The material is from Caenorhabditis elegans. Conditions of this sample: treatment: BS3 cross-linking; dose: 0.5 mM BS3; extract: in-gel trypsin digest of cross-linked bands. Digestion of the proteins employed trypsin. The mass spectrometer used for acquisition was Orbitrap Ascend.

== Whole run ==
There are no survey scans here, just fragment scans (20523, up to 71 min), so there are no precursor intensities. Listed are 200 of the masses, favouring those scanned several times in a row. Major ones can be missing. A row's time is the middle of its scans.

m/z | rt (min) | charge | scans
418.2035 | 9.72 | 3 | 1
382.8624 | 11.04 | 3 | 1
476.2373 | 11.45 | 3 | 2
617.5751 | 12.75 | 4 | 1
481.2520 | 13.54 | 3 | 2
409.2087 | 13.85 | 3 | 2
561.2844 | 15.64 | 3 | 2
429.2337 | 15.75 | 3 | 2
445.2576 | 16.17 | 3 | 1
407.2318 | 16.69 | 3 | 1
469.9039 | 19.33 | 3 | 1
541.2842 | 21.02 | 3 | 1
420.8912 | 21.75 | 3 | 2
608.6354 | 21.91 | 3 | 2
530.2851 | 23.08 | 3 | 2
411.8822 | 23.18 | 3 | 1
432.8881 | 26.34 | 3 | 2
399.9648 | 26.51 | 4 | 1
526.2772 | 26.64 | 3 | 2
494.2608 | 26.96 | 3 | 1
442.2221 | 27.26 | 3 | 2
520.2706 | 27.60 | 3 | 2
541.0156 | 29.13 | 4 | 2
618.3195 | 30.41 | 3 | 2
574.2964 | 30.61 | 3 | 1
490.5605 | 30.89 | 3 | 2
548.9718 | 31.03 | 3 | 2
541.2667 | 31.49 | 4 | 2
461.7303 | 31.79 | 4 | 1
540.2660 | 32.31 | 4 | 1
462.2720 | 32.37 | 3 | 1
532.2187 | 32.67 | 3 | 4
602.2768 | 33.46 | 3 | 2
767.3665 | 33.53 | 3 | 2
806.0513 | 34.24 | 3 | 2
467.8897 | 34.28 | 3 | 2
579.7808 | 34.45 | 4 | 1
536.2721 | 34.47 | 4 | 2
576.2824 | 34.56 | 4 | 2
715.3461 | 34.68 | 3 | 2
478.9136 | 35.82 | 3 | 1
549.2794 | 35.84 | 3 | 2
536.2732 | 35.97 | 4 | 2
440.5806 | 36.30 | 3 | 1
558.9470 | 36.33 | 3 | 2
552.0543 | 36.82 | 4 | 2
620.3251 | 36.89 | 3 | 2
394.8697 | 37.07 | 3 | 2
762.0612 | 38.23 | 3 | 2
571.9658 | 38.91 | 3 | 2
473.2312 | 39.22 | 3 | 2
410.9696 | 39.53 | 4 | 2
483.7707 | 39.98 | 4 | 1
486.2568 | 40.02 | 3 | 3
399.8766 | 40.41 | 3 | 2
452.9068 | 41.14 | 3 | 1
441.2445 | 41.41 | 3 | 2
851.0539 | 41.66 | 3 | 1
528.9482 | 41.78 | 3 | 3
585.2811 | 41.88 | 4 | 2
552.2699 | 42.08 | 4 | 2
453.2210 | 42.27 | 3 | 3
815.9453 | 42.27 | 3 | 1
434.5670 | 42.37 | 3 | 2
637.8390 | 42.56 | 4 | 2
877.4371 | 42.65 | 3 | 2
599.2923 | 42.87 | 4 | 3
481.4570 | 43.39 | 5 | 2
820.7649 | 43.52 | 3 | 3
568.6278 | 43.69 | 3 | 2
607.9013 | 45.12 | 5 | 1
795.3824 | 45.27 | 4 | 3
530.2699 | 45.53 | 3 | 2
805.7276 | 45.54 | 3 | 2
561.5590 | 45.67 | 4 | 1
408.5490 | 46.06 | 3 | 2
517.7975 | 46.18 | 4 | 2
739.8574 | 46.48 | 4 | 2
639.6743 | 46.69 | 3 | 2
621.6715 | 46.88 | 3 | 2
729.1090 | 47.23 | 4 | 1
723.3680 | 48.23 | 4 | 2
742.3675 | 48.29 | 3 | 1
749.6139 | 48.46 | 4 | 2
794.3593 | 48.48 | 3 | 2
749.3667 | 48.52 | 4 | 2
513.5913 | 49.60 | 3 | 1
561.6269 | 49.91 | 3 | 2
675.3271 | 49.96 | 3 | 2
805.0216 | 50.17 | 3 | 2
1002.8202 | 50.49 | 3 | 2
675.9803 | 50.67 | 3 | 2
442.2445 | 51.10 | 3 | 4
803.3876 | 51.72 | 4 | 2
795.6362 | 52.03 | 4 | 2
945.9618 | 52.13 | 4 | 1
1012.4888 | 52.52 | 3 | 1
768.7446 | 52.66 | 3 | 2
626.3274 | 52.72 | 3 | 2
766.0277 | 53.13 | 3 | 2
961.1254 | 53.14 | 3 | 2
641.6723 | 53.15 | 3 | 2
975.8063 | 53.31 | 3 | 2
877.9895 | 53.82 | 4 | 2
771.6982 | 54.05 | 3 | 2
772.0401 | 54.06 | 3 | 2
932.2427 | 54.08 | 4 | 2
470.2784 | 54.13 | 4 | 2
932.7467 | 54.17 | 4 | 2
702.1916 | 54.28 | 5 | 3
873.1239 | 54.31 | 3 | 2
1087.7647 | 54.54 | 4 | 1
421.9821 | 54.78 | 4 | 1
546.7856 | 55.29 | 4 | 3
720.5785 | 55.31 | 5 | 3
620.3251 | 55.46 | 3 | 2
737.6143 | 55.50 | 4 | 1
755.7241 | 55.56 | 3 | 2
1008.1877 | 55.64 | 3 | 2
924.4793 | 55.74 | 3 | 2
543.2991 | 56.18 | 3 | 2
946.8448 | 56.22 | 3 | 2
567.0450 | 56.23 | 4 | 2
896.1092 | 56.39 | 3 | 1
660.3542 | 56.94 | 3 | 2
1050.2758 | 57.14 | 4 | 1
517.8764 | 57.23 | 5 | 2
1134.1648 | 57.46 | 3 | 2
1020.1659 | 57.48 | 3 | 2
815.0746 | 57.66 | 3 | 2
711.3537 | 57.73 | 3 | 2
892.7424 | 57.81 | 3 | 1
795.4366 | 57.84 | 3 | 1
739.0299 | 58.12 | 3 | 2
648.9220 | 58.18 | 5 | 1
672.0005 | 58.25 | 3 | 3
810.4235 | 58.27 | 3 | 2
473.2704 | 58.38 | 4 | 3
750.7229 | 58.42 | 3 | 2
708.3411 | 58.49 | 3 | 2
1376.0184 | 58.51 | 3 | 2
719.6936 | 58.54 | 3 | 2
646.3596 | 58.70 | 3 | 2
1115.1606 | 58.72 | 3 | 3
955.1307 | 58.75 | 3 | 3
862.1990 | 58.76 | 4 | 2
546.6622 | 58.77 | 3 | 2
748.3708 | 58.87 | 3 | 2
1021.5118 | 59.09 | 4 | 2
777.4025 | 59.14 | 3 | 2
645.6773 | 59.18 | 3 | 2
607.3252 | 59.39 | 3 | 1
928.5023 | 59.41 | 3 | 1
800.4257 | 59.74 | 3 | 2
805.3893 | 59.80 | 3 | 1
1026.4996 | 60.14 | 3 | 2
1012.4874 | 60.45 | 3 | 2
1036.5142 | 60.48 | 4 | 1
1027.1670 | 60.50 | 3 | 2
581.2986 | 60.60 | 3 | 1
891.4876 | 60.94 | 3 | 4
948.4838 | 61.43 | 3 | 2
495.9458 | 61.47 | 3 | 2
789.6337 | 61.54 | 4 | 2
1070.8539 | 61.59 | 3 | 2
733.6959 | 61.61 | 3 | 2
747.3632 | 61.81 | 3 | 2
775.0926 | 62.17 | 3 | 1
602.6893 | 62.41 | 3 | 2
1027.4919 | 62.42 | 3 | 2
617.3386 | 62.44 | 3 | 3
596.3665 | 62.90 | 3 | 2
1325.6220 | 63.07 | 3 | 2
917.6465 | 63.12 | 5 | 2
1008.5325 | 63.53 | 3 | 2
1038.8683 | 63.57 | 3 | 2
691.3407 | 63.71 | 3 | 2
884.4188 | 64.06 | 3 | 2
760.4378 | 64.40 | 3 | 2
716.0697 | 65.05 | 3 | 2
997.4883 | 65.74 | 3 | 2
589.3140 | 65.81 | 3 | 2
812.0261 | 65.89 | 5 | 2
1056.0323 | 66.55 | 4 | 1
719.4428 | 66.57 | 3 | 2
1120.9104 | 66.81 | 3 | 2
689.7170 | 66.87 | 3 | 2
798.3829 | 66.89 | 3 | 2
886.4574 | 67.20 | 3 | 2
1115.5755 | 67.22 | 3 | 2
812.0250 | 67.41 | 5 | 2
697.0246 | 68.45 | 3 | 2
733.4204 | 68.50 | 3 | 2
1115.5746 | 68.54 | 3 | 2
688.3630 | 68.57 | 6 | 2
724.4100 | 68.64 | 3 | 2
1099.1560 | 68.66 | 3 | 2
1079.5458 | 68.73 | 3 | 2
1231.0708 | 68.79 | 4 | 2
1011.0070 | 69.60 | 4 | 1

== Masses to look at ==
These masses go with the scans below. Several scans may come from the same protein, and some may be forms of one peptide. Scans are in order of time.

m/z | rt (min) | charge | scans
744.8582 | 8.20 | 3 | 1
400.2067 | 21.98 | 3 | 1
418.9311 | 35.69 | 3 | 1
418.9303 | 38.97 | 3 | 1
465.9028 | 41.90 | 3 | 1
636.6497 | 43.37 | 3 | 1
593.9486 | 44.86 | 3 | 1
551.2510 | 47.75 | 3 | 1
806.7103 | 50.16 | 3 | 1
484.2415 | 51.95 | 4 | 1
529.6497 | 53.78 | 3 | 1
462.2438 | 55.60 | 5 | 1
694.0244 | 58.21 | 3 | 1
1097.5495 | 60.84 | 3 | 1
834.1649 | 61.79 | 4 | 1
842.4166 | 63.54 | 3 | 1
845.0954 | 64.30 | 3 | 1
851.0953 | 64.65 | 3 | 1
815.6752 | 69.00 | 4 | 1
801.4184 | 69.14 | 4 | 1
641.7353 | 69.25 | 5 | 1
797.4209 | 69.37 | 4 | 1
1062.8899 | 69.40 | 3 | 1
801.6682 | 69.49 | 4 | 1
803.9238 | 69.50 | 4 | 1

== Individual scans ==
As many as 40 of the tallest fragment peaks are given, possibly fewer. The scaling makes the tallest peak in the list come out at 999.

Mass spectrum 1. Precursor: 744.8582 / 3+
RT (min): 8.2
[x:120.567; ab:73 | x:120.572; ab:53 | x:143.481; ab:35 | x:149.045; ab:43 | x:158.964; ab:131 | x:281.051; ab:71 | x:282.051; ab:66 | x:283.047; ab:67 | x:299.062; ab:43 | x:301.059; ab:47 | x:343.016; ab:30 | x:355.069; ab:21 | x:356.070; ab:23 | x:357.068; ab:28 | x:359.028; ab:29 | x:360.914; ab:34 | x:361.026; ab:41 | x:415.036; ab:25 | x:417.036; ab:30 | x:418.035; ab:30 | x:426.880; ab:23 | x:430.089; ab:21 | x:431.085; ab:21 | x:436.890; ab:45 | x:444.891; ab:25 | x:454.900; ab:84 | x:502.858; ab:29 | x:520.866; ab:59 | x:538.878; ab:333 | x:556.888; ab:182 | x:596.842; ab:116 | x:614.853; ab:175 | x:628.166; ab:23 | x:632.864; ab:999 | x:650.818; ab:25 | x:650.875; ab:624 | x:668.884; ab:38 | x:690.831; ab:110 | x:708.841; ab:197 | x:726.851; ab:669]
ID: none found

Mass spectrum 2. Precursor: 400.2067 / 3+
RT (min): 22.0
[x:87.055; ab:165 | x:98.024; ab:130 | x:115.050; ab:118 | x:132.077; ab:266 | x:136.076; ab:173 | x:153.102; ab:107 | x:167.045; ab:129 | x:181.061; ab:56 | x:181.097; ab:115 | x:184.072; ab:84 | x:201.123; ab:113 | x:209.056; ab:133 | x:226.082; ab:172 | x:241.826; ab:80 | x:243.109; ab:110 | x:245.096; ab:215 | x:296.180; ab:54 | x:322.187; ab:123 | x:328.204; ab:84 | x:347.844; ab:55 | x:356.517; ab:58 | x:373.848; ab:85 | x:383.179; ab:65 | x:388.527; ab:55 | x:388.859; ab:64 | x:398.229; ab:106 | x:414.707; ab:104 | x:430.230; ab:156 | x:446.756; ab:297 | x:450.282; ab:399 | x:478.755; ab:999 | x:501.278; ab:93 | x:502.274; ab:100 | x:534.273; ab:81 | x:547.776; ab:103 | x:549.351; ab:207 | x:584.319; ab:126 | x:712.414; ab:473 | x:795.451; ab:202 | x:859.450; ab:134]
ID: unknown

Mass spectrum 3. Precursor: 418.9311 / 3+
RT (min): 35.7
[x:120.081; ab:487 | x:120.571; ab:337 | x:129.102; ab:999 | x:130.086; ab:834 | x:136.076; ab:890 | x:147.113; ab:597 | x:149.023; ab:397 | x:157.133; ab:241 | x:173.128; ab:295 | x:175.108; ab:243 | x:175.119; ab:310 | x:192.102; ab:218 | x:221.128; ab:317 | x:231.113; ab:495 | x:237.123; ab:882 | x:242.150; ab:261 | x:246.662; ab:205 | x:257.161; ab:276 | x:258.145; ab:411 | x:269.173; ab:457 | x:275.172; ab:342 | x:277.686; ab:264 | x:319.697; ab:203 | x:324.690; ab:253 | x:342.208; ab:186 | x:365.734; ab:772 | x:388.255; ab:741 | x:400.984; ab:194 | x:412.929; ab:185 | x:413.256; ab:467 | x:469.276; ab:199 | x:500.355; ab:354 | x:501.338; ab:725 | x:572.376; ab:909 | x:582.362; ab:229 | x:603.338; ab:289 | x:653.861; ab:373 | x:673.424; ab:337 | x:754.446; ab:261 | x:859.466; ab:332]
ID: K[Dimethyl]EPKTAALLQK (good)
Protein: UPF0642 protein YBL028C (C49H3.3, Q9GYQ6)
Peaks accounted for: 129.102 [y1-H2O]; 130.086 [y1-NH3]; 147.113 [y1]; 257.161 [y2-H2O]; 258.145 [y2-NH3]; 275.172 [y2]; 342.208 [b6++]; 388.255 [y3]; 412.929 [p-H2O+++]; 413.256 [p-NH3+++]; 469.276 [internal PKTAA]; 501.338 [y4]; 572.376 [y5]; 582.362 [internal PKTAAL]; 754.446 [b7]

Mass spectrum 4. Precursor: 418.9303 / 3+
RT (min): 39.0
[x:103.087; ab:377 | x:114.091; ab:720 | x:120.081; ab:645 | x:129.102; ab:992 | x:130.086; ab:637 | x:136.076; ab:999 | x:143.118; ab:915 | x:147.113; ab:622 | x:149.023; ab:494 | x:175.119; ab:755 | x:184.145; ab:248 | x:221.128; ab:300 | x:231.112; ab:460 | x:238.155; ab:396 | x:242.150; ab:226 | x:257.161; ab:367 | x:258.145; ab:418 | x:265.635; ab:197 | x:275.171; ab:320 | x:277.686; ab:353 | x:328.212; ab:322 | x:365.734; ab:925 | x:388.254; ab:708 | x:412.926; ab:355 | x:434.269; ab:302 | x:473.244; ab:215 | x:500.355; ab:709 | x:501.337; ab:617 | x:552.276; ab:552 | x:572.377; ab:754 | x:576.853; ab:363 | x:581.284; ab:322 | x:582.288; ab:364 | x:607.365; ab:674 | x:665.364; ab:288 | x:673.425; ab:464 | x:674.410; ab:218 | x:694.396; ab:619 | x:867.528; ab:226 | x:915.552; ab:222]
The same precursor as scan 3, but 3 min later. Recurring here: that scan's y1, y2, y3, y4 and y5.
ID: K[Dimethyl]EPKTAALLQK (tentative) or KEPK[Dimethyl]TAALLQK (speculative)
Too few site-determining ions to place the modification firmly.
Protein: UPF0642 protein YBL028C (C49H3.3, Q9GYQ6), if the peptide is right
Peaks accounted for under the best match: 129.102 [y1-H2O]; 130.086 [y1-NH3]; 147.113 [y1]; 257.161 [y2-H2O]; 258.145 [y2-NH3]; 275.171 [y2]; 388.254 [y3]; 412.926 [p-H2O+++]; 434.269 [b8++]; 501.337 [y4]; 572.377 [y5]; 867.528 [b8]

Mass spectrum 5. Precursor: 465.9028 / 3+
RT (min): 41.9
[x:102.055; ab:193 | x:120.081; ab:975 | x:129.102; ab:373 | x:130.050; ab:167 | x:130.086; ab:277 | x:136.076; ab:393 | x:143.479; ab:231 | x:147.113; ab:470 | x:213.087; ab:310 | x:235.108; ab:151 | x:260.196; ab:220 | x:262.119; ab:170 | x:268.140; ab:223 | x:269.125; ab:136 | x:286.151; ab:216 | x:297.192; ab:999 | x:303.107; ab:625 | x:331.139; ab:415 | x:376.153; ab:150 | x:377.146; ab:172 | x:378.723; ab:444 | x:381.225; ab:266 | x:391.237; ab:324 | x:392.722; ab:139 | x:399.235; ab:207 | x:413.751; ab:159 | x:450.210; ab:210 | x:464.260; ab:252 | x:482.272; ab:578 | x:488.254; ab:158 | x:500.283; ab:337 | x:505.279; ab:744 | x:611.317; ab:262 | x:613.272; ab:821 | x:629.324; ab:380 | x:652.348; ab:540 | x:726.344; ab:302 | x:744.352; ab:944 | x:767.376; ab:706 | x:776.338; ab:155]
ID: ERITEDFNMLK (firm)
Protein: Mitotic chromosome and X-chromosome-associated protein mix-1 (mix-1, Q09591)
Peaks accounted for: 102.055 [a1]; 120.081 [imm F]; 129.102 [y1-H2O]; 130.086 [y1-NH3]; 147.113 [y1]; 260.196 [y2]; 262.119 [internal FN]; 268.140 [b2-H2O]; 269.125 [b2-NH3]; 286.151 [b2]; 377.146 [internal DFN]; 381.225 [b3-H2O]; 391.237 [y3]; 399.235 [b3]; 482.272 [b4-H2O]; 488.254 [y4-NH3]; 500.283 [b4]; 505.279 [y4]; 611.317 [b5-H2O]; 629.324 [b5]; 652.348 [y5]; 726.344 [b6-H2O]; 744.352 [b6]; 767.376 [y6]

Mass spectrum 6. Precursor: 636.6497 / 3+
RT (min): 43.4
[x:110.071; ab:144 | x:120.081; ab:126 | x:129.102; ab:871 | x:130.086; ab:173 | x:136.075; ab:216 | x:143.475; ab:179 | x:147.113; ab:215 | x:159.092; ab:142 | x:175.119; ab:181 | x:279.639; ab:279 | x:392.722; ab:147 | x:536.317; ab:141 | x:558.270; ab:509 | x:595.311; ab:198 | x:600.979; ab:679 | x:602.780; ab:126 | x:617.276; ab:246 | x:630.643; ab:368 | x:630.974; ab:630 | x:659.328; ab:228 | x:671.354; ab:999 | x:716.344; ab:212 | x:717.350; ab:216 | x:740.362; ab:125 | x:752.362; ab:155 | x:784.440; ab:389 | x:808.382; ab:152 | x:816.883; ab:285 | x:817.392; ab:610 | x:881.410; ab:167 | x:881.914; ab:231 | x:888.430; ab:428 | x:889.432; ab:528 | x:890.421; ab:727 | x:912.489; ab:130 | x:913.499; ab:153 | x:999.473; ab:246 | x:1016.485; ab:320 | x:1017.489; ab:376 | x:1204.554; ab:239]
ID: KFEWLSDEEAHFNKK (firm)
Protein: Mitotic chromosome and X-chromosome-associated protein mix-1 (mix-1, Q09591)
Peaks accounted for: 110.071 [imm H]; 120.081 [imm F]; 129.102 [y1-H2O]; 130.086 [y1-NH3]; 147.113 [y1]; 159.092 [imm W]; 536.317 [y4]; 602.780 [y10++]; 630.643 [p-H2O+++]; 630.974 [p-NH3+++]; 659.328 [y11++]; 752.362 [y12++]; 816.883 [y13++]; 881.410 [b14++]; 881.914 [y14-NH3++]; 888.430 [b7-H2O]; 890.421 [y14++]; 1204.554 [y10]

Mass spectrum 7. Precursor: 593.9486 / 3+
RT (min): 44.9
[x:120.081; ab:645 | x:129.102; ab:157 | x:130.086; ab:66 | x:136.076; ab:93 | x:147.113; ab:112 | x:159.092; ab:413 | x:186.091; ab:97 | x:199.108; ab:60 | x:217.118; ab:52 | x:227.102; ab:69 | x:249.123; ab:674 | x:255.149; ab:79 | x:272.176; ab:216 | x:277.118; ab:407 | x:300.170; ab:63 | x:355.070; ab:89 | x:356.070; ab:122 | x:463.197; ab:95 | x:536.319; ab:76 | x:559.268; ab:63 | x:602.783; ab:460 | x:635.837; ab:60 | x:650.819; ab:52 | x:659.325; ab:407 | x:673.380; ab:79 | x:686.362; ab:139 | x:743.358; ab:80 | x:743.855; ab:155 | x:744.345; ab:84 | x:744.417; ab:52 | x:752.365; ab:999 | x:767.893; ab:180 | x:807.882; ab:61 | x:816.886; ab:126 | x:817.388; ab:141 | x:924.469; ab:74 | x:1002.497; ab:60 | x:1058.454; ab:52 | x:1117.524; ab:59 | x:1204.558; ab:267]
Against scan 6, this peptide measures about 128.10 Da lighter. The peaks in common include that scan's y1, y4, y10, y10++, y11++, y12++ and y13++.
ID: FEWLSDEEAHFNKK (firm)
Protein: Mitotic chromosome and X-chromosome-associated protein mix-1 (mix-1, Q09591)
Peaks accounted for: 120.081 [imm F]; 129.102 [y1-H2O]; 130.086 [y1-NH3]; 147.113 [y1]; 159.092 [imm W]; 249.123 [a2]; 272.176 [internal WL-CO]; 277.118 [b2]; 300.170 [internal WL]; 463.197 [b3]; 536.319 [y4]; 559.268 [y9++]; 602.783 [y10++]; 659.325 [y11++]; 673.380 [y5]; 743.358 [y12-H2O++]; 743.855 [y12-NH3++]; 744.417 [y6]; 752.365 [y12++]; 807.882 [y13-H2O++]; 816.886 [y13++]; 817.388 [y13++ isotope]; 1002.497 [y8]; 1117.524 [y9]; 1204.558 [y10]

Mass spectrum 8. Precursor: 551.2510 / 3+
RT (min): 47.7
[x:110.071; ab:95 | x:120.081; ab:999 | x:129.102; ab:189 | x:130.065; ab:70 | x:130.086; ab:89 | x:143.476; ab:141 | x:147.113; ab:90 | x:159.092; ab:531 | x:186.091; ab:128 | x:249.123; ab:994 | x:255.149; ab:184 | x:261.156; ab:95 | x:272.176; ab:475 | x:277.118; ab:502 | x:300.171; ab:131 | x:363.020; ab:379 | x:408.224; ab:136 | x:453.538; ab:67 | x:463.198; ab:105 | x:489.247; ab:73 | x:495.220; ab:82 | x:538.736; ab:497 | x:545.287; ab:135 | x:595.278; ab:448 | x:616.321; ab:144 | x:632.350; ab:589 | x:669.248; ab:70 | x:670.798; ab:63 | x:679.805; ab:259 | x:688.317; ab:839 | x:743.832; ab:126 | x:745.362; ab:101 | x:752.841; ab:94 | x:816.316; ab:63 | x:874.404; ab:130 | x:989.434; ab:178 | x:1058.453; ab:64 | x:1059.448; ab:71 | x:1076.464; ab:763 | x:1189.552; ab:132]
Relative to scan 7, this peptide measures about 128.09 Da lighter. Shared peaks include scan 7's b2, b3 and y1. Shifted by that mass: that scan's y4 to 408.224 (y3 here), y5 to 545.287 (y4 here), y6 to 616.321 (y5 here), y8 to 874.404 (y7 here), y9 to 989.434 (y8 here).
ID: FEWLSDEEAHFNK (firm)
Protein: Mitotic chromosome and X-chromosome-associated protein mix-1 (mix-1, Q09591)
Peaks accounted for: 110.071 [imm H]; 120.081 [imm F]; 129.102 [y1-H2O]; 130.086 [y1-NH3]; 147.113 [y1]; 159.092 [imm W]; 249.123 [a2]; 261.156 [y2]; 272.176 [internal WL-CO]; 277.118 [b2]; 300.171 [internal WL]; 408.224 [y3]; 463.198 [b3]; 495.220 [y8++]; 538.736 [y9++]; 545.287 [y4]; 595.278 [y10++]; 616.321 [y5]; 679.805 [y11-NH3++]; 688.317 [y11++]; 743.832 [y12-H2O++]; 745.362 [y6]; 752.841 [y12++]; 874.404 [y7]; 989.434 [y8]; 1058.453 [y9-H2O]; 1059.448 [y9-H2O isotope]; 1076.464 [y9]; 1189.552 [y10]

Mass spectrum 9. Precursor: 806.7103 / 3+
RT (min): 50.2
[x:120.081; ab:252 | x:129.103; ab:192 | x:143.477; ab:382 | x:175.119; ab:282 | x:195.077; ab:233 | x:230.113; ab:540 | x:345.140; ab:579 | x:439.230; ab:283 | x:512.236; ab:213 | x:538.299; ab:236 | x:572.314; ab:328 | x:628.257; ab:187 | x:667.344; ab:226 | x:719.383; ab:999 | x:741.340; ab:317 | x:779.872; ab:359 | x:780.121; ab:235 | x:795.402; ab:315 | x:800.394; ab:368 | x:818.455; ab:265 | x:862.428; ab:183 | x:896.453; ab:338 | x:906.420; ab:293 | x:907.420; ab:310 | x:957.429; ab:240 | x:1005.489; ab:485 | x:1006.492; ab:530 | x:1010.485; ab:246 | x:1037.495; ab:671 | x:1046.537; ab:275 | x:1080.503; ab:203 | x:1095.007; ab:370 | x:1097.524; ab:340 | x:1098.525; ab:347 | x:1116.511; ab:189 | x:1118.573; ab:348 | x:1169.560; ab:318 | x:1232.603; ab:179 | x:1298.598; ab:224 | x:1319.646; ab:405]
ID: TQDPDAIEGTASDANNVVSNLMR (tentative)
Peaks accounted for: 175.119 [y1]; 230.113 [b2]; 345.140 [b3]; 628.257 [b6]; 719.383 [y6]; 741.340 [b7]; 818.455 [y7]; 1037.495 [y20++]; 1046.537 [y9]; 1095.007 [y21++]; 1232.603 [y11]; 1319.646 [y12]

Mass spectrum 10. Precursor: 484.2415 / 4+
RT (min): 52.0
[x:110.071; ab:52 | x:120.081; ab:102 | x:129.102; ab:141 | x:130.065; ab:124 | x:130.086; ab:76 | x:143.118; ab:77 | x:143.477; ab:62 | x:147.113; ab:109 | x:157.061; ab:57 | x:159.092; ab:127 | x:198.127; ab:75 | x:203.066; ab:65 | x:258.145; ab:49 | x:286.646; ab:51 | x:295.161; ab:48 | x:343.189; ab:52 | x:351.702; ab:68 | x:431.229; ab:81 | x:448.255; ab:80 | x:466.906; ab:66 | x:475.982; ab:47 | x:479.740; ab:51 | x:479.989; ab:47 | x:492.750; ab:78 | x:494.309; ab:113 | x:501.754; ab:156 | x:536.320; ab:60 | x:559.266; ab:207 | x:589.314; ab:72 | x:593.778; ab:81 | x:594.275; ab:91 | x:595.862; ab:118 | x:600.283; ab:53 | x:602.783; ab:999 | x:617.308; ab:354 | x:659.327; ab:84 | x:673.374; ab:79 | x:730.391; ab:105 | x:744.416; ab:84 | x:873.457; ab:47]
Relative to scan 6, this peptide measures about 26.01 Da heavier. Recurring here: that scan's y1, y4, y10++ and y11++.
ID: [Delta:H(2)C(2)]-KFEWLSDEEAHFNKK (fair)
Protein: Mitotic chromosome and X-chromosome-associated protein mix-1 (mix-1, Q09591), if the peptide is right
Peaks accounted for: 110.071 [imm H]; 120.081 [imm F]; 129.102 [y1-H2O]; 130.086 [y1-NH3]; 147.113 [y1]; 159.092 [imm W]; 203.066 [internal SD]; 431.229 [b3]; 479.740 [p-H2O++++]; 479.989 [p-NH3++++]; 492.750 [y8-H2O++]; 501.754 [y8++]; 536.320 [y4]; 559.266 [y9++]; 589.314 [a4]; 593.778 [y10-H2O++]; 594.275 [y10-NH3++]; 600.283 [b4-NH3]; 602.783 [y10++]; 617.308 [b4]; 659.327 [y11++]; 673.374 [y5]; 730.391 [b5]; 744.416 [y6]; 873.457 [y7]

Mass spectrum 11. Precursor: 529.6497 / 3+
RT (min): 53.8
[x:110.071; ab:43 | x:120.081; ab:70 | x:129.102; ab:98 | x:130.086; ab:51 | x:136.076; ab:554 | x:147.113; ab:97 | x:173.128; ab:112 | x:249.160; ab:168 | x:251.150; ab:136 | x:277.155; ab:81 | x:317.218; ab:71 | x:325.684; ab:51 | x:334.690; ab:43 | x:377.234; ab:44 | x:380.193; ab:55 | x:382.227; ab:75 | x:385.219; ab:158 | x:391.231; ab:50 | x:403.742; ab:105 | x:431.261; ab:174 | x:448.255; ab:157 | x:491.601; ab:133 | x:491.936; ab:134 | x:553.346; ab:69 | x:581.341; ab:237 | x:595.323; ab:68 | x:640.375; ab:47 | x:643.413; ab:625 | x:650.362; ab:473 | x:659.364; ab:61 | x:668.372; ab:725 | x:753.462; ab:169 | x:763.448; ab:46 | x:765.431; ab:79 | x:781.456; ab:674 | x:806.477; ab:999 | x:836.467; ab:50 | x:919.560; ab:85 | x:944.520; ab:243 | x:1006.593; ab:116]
ID: unknown

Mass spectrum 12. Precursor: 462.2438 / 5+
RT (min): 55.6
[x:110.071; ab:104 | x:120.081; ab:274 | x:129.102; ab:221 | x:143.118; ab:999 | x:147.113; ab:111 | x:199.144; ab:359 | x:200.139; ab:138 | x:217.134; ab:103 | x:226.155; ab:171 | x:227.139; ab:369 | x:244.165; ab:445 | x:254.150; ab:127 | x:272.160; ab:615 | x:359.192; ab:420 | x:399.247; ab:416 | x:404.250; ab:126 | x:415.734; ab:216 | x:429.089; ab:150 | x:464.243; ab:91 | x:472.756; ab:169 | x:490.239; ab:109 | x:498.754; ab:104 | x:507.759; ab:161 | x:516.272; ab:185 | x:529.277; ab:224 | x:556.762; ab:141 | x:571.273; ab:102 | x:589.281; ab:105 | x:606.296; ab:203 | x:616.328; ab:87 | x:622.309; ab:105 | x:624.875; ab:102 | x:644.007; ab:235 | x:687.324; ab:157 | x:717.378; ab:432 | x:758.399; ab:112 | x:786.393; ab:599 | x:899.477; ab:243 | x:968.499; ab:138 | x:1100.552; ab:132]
ID: unknown

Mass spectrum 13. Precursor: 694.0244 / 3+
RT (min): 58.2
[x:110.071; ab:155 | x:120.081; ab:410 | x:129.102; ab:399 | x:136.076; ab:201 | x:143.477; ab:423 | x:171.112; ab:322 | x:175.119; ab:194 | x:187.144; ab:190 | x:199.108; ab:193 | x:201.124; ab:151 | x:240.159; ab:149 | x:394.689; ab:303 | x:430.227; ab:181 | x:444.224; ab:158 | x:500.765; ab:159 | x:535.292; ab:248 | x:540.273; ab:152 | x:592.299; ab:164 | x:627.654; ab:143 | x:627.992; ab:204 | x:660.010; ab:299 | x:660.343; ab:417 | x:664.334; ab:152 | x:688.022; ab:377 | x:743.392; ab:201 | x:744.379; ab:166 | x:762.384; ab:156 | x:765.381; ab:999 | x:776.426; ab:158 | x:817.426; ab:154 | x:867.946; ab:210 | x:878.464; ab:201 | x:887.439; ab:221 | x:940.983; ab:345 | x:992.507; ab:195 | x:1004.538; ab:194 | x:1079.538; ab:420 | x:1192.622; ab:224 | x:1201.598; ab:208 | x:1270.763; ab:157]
ID: none found

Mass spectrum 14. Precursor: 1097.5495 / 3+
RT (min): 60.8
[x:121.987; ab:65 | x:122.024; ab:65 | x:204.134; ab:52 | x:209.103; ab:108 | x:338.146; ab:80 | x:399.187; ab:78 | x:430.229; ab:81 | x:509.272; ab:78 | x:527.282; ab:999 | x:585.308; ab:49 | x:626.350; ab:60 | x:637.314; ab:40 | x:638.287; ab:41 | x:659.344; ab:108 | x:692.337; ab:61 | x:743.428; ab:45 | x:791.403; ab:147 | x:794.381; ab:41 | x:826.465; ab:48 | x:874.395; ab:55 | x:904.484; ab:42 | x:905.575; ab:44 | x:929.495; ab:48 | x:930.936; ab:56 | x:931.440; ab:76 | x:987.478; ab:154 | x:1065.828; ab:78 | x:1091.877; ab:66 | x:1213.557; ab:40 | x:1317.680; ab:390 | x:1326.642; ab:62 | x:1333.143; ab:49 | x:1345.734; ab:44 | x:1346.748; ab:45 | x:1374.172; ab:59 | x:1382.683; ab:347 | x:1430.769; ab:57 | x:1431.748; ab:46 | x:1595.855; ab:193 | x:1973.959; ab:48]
ID: AHESVNKDFGQIFNC[Carbamidomethyl]LLPDAHASLVPPEGK (good)
Protein: Mitotic chromosome and X-chromosome-associated protein mix-1 (mix-1, Q09591)
Peaks accounted for: 204.134 [y2]; 209.103 [b2]; 338.146 [b3]; 430.229 [y4]; 509.272 [y5-H2O]; 527.282 [y5]; 626.350 [y6]; 638.287 [b6]; 659.344 [y13++]; 794.381 [b14++]; 826.465 [y8]; 874.395 [b15++]; 930.936 [b16++]; 931.440 [b16++ isotope]; 987.478 [b17++]; 1091.877 [p-NH3+++]; 1213.557 [b11]; 1317.680 [y13]; 1326.642 [b12]; 1333.143 [b24++]; 1374.172 [b25-NH3++]; 1382.683 [b25++]; 1430.769 [y14]; 1973.959 [b17]

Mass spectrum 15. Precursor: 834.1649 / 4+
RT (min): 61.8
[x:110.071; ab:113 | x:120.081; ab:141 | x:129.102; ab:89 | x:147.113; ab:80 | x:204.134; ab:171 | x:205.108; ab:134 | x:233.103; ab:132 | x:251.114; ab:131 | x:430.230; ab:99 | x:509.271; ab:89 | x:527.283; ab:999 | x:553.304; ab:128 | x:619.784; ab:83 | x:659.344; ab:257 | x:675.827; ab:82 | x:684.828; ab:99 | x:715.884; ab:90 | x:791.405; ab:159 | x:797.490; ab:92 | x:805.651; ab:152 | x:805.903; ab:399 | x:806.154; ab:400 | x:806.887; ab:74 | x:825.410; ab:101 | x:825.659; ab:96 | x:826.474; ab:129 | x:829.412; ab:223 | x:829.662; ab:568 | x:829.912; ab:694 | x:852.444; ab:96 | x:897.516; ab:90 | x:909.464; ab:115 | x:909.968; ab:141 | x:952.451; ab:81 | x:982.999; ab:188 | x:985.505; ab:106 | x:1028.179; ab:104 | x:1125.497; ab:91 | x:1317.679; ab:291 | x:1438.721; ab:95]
ID: [Carbamyl]-AHESVNKDFGQIFNC[Carbamidomethyl]LLPDAHASLVPPEGK (speculative) or AHESVNK[Carbamyl]DFGQIFNC[Carbamidomethyl]LLPDAHASLVPPEGK (speculative)
Too few site-determining ions to place the modification firmly.
Protein: Mitotic chromosome and X-chromosome-associated protein mix-1 (mix-1, Q09591), if the peptide is right
Peaks accounted for under the best match: 110.071 [imm H]; 120.081 [imm F]; 129.102 [y1-H2O]; 147.113 [y1]; 204.134 [y2]; 430.230 [y4]; 509.271 [y5-H2O]; 527.283 [y5]; 553.304 [y11++]; 619.784 [b11-H2O++]; 659.344 [y13++]; 715.884 [y14++]; 805.651 [y29++++]; 805.903 [y29++++ isotope]; 806.154 [y29++++ 2nd isotope]; 826.474 [y8]; 829.662 [p-H2O++++]; 829.912 [p-NH3++++]; 852.444 [y16++]; 909.464 [y17++]; 909.968 [y17++ isotope]; 952.451 [b16++]; 982.999 [y18++]; 1028.179 [y28+++]; 1317.679 [y13]

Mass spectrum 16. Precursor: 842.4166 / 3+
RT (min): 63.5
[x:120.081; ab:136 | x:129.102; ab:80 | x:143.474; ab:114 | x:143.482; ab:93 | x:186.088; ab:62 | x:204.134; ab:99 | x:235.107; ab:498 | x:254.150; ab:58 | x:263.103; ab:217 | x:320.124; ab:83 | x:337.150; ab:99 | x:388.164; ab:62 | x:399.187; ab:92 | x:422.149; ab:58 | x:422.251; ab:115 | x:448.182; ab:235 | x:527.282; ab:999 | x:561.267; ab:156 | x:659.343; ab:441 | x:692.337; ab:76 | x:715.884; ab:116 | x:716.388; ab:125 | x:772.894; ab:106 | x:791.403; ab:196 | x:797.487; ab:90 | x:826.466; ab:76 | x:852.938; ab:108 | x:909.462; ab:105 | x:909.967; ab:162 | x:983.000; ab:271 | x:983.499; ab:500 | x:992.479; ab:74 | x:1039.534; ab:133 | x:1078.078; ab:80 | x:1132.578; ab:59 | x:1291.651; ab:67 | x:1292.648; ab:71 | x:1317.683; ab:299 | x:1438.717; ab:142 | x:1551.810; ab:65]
Compared with scan 14, the neutral mass is about 765.40 Da lighter. The peaks in common include that scan's y2, y5, y8, y13 and y13++.
ID: DFGQIFNC[Carbamidomethyl]LLPDAHASLVPPEGK (good)
Protein: Mitotic chromosome and X-chromosome-associated protein mix-1 (mix-1, Q09591)
Peaks accounted for: 120.081 [imm F]; 129.102 [y1-H2O]; 186.088 [internal GQ]; 204.134 [y2]; 235.107 [a2]; 263.103 [b2]; 320.124 [b3]; 388.164 [internal NC[Carbamidomethyl]L]; 422.149 [internal FNC[Carbamidomethyl]]; 448.182 [b4]; 527.282 [y5]; 561.267 [b5]; 659.343 [y13++]; 715.884 [y14++]; 716.388 [y14++ isotope]; 826.466 [y8]; 909.462 [y17++]; 909.967 [y17++ isotope]; 983.000 [y18++]; 983.499 [y18++ isotope]; 1039.534 [y19++]; 1317.683 [y13]

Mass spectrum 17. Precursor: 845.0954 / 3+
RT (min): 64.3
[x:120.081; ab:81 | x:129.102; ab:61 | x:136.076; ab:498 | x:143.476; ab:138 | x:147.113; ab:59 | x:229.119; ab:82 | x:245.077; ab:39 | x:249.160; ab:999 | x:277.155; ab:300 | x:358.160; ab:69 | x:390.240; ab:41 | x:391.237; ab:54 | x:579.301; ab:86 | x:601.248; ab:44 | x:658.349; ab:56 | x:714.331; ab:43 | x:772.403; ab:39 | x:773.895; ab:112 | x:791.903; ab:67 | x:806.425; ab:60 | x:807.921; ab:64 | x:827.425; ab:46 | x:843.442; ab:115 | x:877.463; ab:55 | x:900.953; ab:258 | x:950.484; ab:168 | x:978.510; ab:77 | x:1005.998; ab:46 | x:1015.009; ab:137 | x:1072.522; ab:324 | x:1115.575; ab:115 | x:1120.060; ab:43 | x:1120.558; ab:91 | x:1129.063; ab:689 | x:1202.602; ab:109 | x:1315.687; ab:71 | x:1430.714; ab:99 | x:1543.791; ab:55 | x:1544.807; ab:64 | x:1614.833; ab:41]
ID: YILDEVDAALDLSHTANIGMMIK (firm)
Protein: Mitotic chromosome and X-chromosome-associated protein mix-1 (mix-1, Q09591)
Peaks accounted for: 129.102 [y1-H2O]; 136.076 [imm Y]; 147.113 [y1]; 229.119 [internal LD]; 245.077 [internal DE]; 249.160 [a2]; 277.155 [b2]; 358.160 [internal LDE]; 390.240 [b3]; 391.237 [y3]; 579.301 [y5]; 658.349 [y12++]; 772.403 [y14++]; 806.425 [y7]; 807.921 [y15++]; 843.442 [y16++]; 877.463 [y8]; 900.953 [y17++]; 950.484 [y18++]; 978.510 [y9]; 1005.998 [y19-H2O++]; 1015.009 [y19++]; 1072.522 [y20++]; 1115.575 [y10]; 1120.060 [y21-H2O++]; 1120.558 [y21-NH3++]; 1129.063 [y21++]; 1202.602 [y11]; 1315.687 [y12]; 1430.714 [y13]; 1543.791 [y14]; 1544.807 [y14 isotope]; 1614.833 [y15]

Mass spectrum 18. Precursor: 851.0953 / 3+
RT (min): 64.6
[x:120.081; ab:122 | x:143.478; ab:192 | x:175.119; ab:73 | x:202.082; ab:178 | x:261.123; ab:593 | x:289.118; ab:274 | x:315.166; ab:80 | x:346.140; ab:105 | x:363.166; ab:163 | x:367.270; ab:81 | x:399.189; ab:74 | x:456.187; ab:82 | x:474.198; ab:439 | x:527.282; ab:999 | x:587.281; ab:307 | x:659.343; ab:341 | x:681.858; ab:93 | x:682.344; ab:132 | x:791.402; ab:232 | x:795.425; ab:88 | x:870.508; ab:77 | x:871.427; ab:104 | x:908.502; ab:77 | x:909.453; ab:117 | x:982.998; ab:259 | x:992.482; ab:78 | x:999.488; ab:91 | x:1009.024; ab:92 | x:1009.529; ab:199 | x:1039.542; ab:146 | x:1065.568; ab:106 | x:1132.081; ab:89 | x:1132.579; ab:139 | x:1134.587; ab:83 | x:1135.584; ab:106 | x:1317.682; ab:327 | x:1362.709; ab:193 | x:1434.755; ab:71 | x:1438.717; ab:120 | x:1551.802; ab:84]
ID: [Delta:H(2)C(2)]-DFGQIFNC[Carbamidomethyl]LLPDAHASLVPPEGK (speculative)
Protein: Mitotic chromosome and X-chromosome-associated protein mix-1 (mix-1, Q09591), if the peptide is right
Peaks accounted for: 120.081 [imm F]; 261.123 [a2]; 289.118 [b2]; 315.166 [y3-H2O]; 346.140 [b3]; 456.187 [b4-H2O]; 474.198 [b4]; 527.282 [y5]; 587.281 [b5]; 659.343 [y13++]; 982.998 [y18++]; 1039.542 [y19++]; 1132.081 [y21++]; 1132.579 [y21++ isotope]; 1317.682 [y13]

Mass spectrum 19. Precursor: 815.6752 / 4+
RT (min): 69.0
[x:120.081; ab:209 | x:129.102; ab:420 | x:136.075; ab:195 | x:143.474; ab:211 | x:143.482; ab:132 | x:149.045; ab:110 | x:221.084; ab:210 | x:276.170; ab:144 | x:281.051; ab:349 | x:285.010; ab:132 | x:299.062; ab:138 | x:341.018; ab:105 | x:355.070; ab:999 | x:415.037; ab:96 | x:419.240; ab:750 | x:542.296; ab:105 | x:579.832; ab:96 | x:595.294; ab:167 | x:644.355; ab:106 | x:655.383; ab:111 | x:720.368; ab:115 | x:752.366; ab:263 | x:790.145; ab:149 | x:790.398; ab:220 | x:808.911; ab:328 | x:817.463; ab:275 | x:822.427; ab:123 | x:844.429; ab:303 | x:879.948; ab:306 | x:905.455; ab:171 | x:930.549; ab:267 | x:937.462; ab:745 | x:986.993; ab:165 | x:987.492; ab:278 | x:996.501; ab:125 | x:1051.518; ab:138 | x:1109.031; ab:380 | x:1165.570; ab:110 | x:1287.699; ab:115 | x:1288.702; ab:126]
ID: FKPAPLYILDEVDAALDLSH[Carbamidomethyl]TANIGMM[Oxidation]IK (speculative) or FKPAPLYILDEVDAALDLSH[Carbamidomethyl]TANIGM[Oxidation]MIK (speculative) or FKPAPLYILDEVDAALD[Carbamidomethyl]LSHTANIGMM[Oxidation]IK (speculative)
Too few site-determining ions to place the modification firmly.
Protein: Mitotic chromosome and X-chromosome-associated protein mix-1 (mix-1, Q09591), if the peptide is right
Peaks accounted for under the best match: 120.081 [imm F]; 129.102 [y1-H2O]; 136.075 [imm Y]; 276.170 [b2]; 542.296 [internal PAPLY]; 579.832 [b10++]; 595.294 [y5]; 644.355 [b11++]; 655.383 [internal PAPLYI]; 720.368 [y13-CH4SO++]; 752.366 [y13++]; 808.911 [y14++]; 817.463 [b7]; 822.427 [y7]; 844.429 [y15++]; 879.948 [y16++]; 930.549 [b8]; 937.462 [y17++]; 986.993 [y18++]; 987.492 [y18++ isotope]; 1051.518 [y19++]; 1109.031 [y20++]; 1165.570 [y21++]; 1287.699 [b11]; 1288.702 [b11 isotope]

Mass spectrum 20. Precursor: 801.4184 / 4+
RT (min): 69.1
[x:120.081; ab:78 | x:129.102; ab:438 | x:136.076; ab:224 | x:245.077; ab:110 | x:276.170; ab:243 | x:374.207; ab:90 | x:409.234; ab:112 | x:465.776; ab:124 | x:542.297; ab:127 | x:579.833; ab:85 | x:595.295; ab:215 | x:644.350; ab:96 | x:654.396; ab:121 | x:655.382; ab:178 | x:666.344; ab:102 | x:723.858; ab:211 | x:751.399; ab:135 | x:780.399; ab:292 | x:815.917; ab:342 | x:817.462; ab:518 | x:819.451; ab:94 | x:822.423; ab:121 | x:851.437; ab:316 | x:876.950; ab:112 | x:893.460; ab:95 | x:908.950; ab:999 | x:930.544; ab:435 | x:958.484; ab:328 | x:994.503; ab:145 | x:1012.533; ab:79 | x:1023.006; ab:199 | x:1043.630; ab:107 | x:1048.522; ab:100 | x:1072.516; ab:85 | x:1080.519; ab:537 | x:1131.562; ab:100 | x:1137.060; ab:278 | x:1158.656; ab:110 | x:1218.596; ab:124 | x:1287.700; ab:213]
ID: FKPAPLYILDEVDAALDLSHTANIGMM[Oxidation]IK (tentative) or FKPAPLYILDEVDAALDLSHTANIGM[Oxidation]MIK (tentative)
Too few site-determining ions to place the modification firmly.
Protein: Mitotic chromosome and X-chromosome-associated protein mix-1 (mix-1, Q09591)
Peaks accounted for under the best match: 120.081 [imm F]; 129.102 [y1-H2O]; 136.076 [imm Y]; 245.077 [internal DE]; 276.170 [b2]; 374.207 [internal PLY]; 409.234 [b7++]; 465.776 [b8++]; 542.297 [internal PAPLY]; 579.833 [b10++]; 595.295 [y5]; 644.350 [b11++]; 654.396 [b6]; 655.382 [internal PAPLYI]; 666.344 [y12++]; 723.858 [y13++]; 751.399 [b13++]; 780.399 [y14++]; 815.917 [y15++]; 817.462 [b7]; 822.423 [y7]; 851.437 [y16++]; 876.950 [y17-CH4SO++]; 893.460 [y8]; 908.950 [y17++]; 930.544 [b8]; 958.484 [y18++]; 994.503 [y9]; 1023.006 [y19++]; 1043.630 [b9]; 1048.522 [y20-CH4SO++]; 1080.519 [y20++]; 1131.562 [y10]; 1137.060 [y21++]; 1158.656 [b10]; 1218.596 [y11]; 1287.700 [b11]

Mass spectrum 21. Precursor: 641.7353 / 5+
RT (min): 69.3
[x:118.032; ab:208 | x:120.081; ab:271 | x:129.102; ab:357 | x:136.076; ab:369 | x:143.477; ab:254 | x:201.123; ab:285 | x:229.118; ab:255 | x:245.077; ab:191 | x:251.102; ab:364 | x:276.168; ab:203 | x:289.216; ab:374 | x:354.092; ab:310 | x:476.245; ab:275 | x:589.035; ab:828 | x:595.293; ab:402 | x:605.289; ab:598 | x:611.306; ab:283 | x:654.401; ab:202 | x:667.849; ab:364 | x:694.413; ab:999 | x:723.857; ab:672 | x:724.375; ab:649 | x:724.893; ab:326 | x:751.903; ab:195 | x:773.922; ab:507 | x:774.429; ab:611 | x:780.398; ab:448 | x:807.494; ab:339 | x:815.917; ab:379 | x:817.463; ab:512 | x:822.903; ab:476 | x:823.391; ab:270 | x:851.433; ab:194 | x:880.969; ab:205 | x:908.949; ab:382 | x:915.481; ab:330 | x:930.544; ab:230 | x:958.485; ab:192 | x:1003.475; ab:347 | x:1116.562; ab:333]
ID: FKPAPLYILDEVDAALDLSHTANIGMM[Oxidation]IK at M+2 (tentative) or FKPAPLYILDEVDAALDLSHTANIGM[Oxidation]MIK at M+2 (speculative)
Too few site-determining ions to place the modification firmly.
Protein: Mitotic chromosome and X-chromosome-associated protein mix-1 (mix-1, Q09591)
Peaks accounted for under the best match: 120.081 [imm F]; 129.102 [y1-H2O]; 136.076 [imm Y]; 276.168 [b2]; 595.293 [y5]; 654.401 [b6]; 723.857 [y13++]; 780.398 [y14++]; 815.917 [y15++]; 817.463 [b7]; 851.433 [y16++]; 908.949 [y17++]; 930.544 [b8]; 958.485 [y18++]

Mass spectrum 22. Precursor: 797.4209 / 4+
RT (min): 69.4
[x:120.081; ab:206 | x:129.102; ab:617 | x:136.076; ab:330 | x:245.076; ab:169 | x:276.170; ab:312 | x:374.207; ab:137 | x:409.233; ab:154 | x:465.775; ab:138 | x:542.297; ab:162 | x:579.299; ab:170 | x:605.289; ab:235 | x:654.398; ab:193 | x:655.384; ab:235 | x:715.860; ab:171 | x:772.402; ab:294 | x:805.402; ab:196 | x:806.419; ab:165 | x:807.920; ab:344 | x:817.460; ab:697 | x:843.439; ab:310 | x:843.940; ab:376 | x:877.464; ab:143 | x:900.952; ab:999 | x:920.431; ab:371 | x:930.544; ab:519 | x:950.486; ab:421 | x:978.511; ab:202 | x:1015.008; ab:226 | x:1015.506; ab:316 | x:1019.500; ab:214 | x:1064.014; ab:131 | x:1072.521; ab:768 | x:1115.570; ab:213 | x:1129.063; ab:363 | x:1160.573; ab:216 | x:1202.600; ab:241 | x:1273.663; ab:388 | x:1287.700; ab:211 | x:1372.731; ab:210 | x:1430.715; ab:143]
Compared with scan 17, this peptide measures about 653.39 Da heavier. Recurring here: that scan's y14++, y15++, y16++, y17++, y18++, y19++, y20++ and y21++. Moved by the same mass: that scan's b2 to 930.544 (b8 here).
ID: FKPAPLYILDEVDAALDLSHTANIGMMIK (firm)
Protein: Mitotic chromosome and X-chromosome-associated protein mix-1 (mix-1, Q09591)
Peaks accounted for: 120.081 [imm F]; 129.102 [y1-H2O]; 136.076 [imm Y]; 245.076 [internal DE]; 276.170 [b2]; 374.207 [y3-NH3]; 409.233 [b7++]; 465.775 [b8++]; 542.297 [internal PAPLY]; 579.299 [y5]; 654.398 [b6]; 655.384 [internal PAPLYI]; 715.860 [y13++]; 772.402 [y14++]; 806.419 [y7]; 807.920 [y15++]; 817.460 [b7]; 843.439 [y16++]; 843.940 [y16++ isotope]; 877.464 [y8]; 900.952 [y17++]; 930.544 [b8]; 950.486 [y18++]; 978.511 [y9]; 1015.008 [y19++]; 1015.506 [y19++ isotope]; 1064.014 [y20-NH3++]; 1072.521 [y20++]; 1115.570 [y10]; 1129.063 [y21++]; 1202.600 [y11]; 1287.700 [b11]; 1430.715 [y13]

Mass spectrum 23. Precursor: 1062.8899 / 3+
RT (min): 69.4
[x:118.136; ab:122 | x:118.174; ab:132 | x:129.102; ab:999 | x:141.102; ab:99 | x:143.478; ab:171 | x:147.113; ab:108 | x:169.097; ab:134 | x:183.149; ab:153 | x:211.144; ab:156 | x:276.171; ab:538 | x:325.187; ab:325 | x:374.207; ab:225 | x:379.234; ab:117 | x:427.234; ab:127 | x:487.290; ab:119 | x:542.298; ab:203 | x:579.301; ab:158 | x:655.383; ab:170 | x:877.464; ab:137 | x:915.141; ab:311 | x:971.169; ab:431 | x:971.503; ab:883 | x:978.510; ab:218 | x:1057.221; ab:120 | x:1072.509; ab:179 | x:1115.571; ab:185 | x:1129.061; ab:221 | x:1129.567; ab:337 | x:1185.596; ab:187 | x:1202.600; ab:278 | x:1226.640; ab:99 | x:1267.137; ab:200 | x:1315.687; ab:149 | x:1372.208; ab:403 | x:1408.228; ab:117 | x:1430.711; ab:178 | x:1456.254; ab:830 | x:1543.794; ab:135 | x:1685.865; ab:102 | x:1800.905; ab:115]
Same neutral mass as scan 22, in a different charge state and at about the same time. The peaks in common include scan 22's b2, y5, y8, y9, y10, y11, y13 and y21++.
ID: FKPAPLYILDEVDAALDLSHTANIGMMIK (firm)
Protein: Mitotic chromosome and X-chromosome-associated protein mix-1 (mix-1, Q09591)
Peaks accounted for: 129.102 [y1-H2O]; 141.102 [internal PA-CO]; 147.113 [y1]; 169.097 [internal PA]; 183.149 [internal PL-CO]; 211.144 [internal PL]; 276.171 [b2]; 374.207 [y3-NH3]; 379.234 [internal PAPL]; 427.234 [b4-NH3]; 487.290 [internal PLYI]; 542.298 [internal PAPLY]; 579.301 [y5]; 655.383 [internal PAPLYI]; 877.464 [y8]; 971.169 [y27+++]; 971.503 [y27+++ isotope]; 978.510 [y9]; 1057.221 [p-NH3+++]; 1115.571 [y10]; 1129.061 [y21++]; 1129.567 [y21++ isotope]; 1185.596 [y22++]; 1202.600 [y11]; 1267.137 [y23++]; 1315.687 [y12]; 1372.208 [y25++]; 1430.711 [y13]; 1456.254 [y27++]; 1543.794 [y14]; 1685.865 [y16]; 1800.905 [y17]

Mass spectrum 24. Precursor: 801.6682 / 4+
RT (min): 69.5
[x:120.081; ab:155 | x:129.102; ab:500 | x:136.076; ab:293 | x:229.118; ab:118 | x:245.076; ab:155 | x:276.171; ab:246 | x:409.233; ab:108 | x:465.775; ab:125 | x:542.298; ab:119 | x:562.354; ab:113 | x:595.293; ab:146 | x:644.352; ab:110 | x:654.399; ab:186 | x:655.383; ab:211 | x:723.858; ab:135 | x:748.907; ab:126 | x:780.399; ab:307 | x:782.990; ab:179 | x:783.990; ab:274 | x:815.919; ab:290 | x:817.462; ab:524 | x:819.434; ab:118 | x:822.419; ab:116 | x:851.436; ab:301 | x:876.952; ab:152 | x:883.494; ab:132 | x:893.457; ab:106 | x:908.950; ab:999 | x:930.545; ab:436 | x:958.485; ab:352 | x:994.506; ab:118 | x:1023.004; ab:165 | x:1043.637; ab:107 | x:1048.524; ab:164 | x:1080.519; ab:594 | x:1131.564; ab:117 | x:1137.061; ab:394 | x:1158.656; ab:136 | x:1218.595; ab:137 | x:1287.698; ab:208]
ID: FKPAPLYILDEVDAALDLSHTANIGMM[Oxidation]IK at M+1 (tentative) or FKPAPLYILDEVDAALDLSHTANIGM[Oxidation]MIK at M+1 (tentative)
Too few site-determining ions to place the modification firmly.
Protein: Mitotic chromosome and X-chromosome-associated protein mix-1 (mix-1, Q09591)
Peaks accounted for under the best match: 120.081 [imm F]; 129.102 [y1-H2O]; 136.076 [imm Y]; 229.118 [internal LD]; 245.076 [internal DE]; 276.171 [b2]; 409.233 [b7++]; 465.775 [b8++]; 542.298 [internal PAPLY]; 595.293 [y5]; 644.352 [b11++]; 654.399 [b6]; 655.383 [internal PAPLYI]; 723.858 [y13++]; 780.399 [y14++]; 815.919 [y15++]; 817.462 [b7]; 819.434 [y16-CH4SO++]; 822.419 [y7]; 851.436 [y16++]; 876.952 [y17-CH4SO++]; 893.457 [y8]; 908.950 [y17++]; 930.545 [b8]; 958.485 [y18++]; 994.506 [y9]; 1023.004 [y19++]; 1043.637 [b9]; 1048.524 [y20-CH4SO++]; 1080.519 [y20++]; 1131.564 [y10]; 1137.061 [y21++]; 1158.656 [b10]; 1218.595 [y11]; 1287.698 [b11]

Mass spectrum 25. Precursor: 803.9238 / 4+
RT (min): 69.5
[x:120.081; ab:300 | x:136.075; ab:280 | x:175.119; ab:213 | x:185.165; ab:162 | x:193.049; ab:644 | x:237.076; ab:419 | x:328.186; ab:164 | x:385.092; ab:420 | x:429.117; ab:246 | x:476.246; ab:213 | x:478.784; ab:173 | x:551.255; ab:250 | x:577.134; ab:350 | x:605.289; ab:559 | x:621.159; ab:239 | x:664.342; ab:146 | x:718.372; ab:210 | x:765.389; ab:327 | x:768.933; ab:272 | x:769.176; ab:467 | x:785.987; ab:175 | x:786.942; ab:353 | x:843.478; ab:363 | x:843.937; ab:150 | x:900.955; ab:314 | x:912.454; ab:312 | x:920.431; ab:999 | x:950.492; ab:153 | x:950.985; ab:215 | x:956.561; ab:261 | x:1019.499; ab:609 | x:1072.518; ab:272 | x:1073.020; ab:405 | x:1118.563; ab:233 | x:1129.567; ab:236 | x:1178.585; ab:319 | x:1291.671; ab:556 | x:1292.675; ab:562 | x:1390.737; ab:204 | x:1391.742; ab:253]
ID: none found

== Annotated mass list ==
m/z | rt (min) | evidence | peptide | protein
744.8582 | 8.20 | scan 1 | no label | -
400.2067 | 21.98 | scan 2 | no label | -
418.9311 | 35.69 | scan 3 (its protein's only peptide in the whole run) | K[Dimethyl]EPKTAALLQK | C49H3.3 (rests on one peptide)
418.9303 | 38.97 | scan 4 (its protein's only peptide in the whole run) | K[Dimethyl]EPKTAALLQK (uncertain) | C49H3.3, if the peptide is right (rests on one peptide)
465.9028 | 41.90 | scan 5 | ERITEDFNMLK | mix-1
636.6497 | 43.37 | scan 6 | KFEWLSDEEAHFNKK | mix-1
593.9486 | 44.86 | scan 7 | FEWLSDEEAHFNKK | mix-1
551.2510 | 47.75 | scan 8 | FEWLSDEEAHFNK | mix-1
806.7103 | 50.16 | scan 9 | TQDPDAIEGTASDANNVVSNLMR (only a guess) | -
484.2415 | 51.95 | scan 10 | [Delta:H(2)C(2)]-KFEWLSDEEAHFNKK (uncertain) | mix-1, if the peptide is right
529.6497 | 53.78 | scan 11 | no label | -
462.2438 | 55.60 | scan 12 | no label | -
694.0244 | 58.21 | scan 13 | no label | -
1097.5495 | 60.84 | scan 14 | AHESVNKDFGQIFNC[Carbamidomethyl]LLPDAHASLVPPEGK | mix-1
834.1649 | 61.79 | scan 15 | [Carbamyl]-AHESVNKDFGQIFNC[Carbamidomethyl]LLPDAHASLVPPEGK (only a guess) | mix-1, if the peptide is right
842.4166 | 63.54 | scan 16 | DFGQIFNC[Carbamidomethyl]LLPDAHASLVPPEGK | mix-1
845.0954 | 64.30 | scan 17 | YILDEVDAALDLSHTANIGMMIK | mix-1
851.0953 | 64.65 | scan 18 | [Delta:H(2)C(2)]-DFGQIFNC[Carbamidomethyl]LLPDAHASLVPPEGK (only a guess) | mix-1, if the peptide is right
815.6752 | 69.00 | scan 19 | FKPAPLYILDEVDAALDLSH[Carbamidomethyl]TANIGMM[Oxidation]IK (only a guess) | mix-1, if the peptide is right
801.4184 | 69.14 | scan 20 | FKPAPLYILDEVDAALDLSHTANIGMM[Oxidation]IK (site uncertain) | mix-1
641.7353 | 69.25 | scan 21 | FKPAPLYILDEVDAALDLSHTANIGMM[Oxidation]IK at M+2 (site uncertain) | mix-1
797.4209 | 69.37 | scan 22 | FKPAPLYILDEVDAALDLSHTANIGMMIK | mix-1
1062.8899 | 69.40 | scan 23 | FKPAPLYILDEVDAALDLSHTANIGMMIK | mix-1
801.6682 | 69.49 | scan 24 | FKPAPLYILDEVDAALDLSHTANIGMM[Oxidation]IK at M+1 (site uncertain) | mix-1
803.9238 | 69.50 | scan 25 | no label | -

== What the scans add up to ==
- Scans 5, 6, 7, 8, 14, 16, 17, 20, 21, 22, 23 and 24: 8 peptides of Mitotic chromosome and X-chromosome-associated protein mix-1 (mix-1, Q09591). These scans cover residues 952-966, 1021-1031, 1048-1077 and 1119-1147 of its 1244 residues. Scans 10, 15, 18 and 19 may belong here too.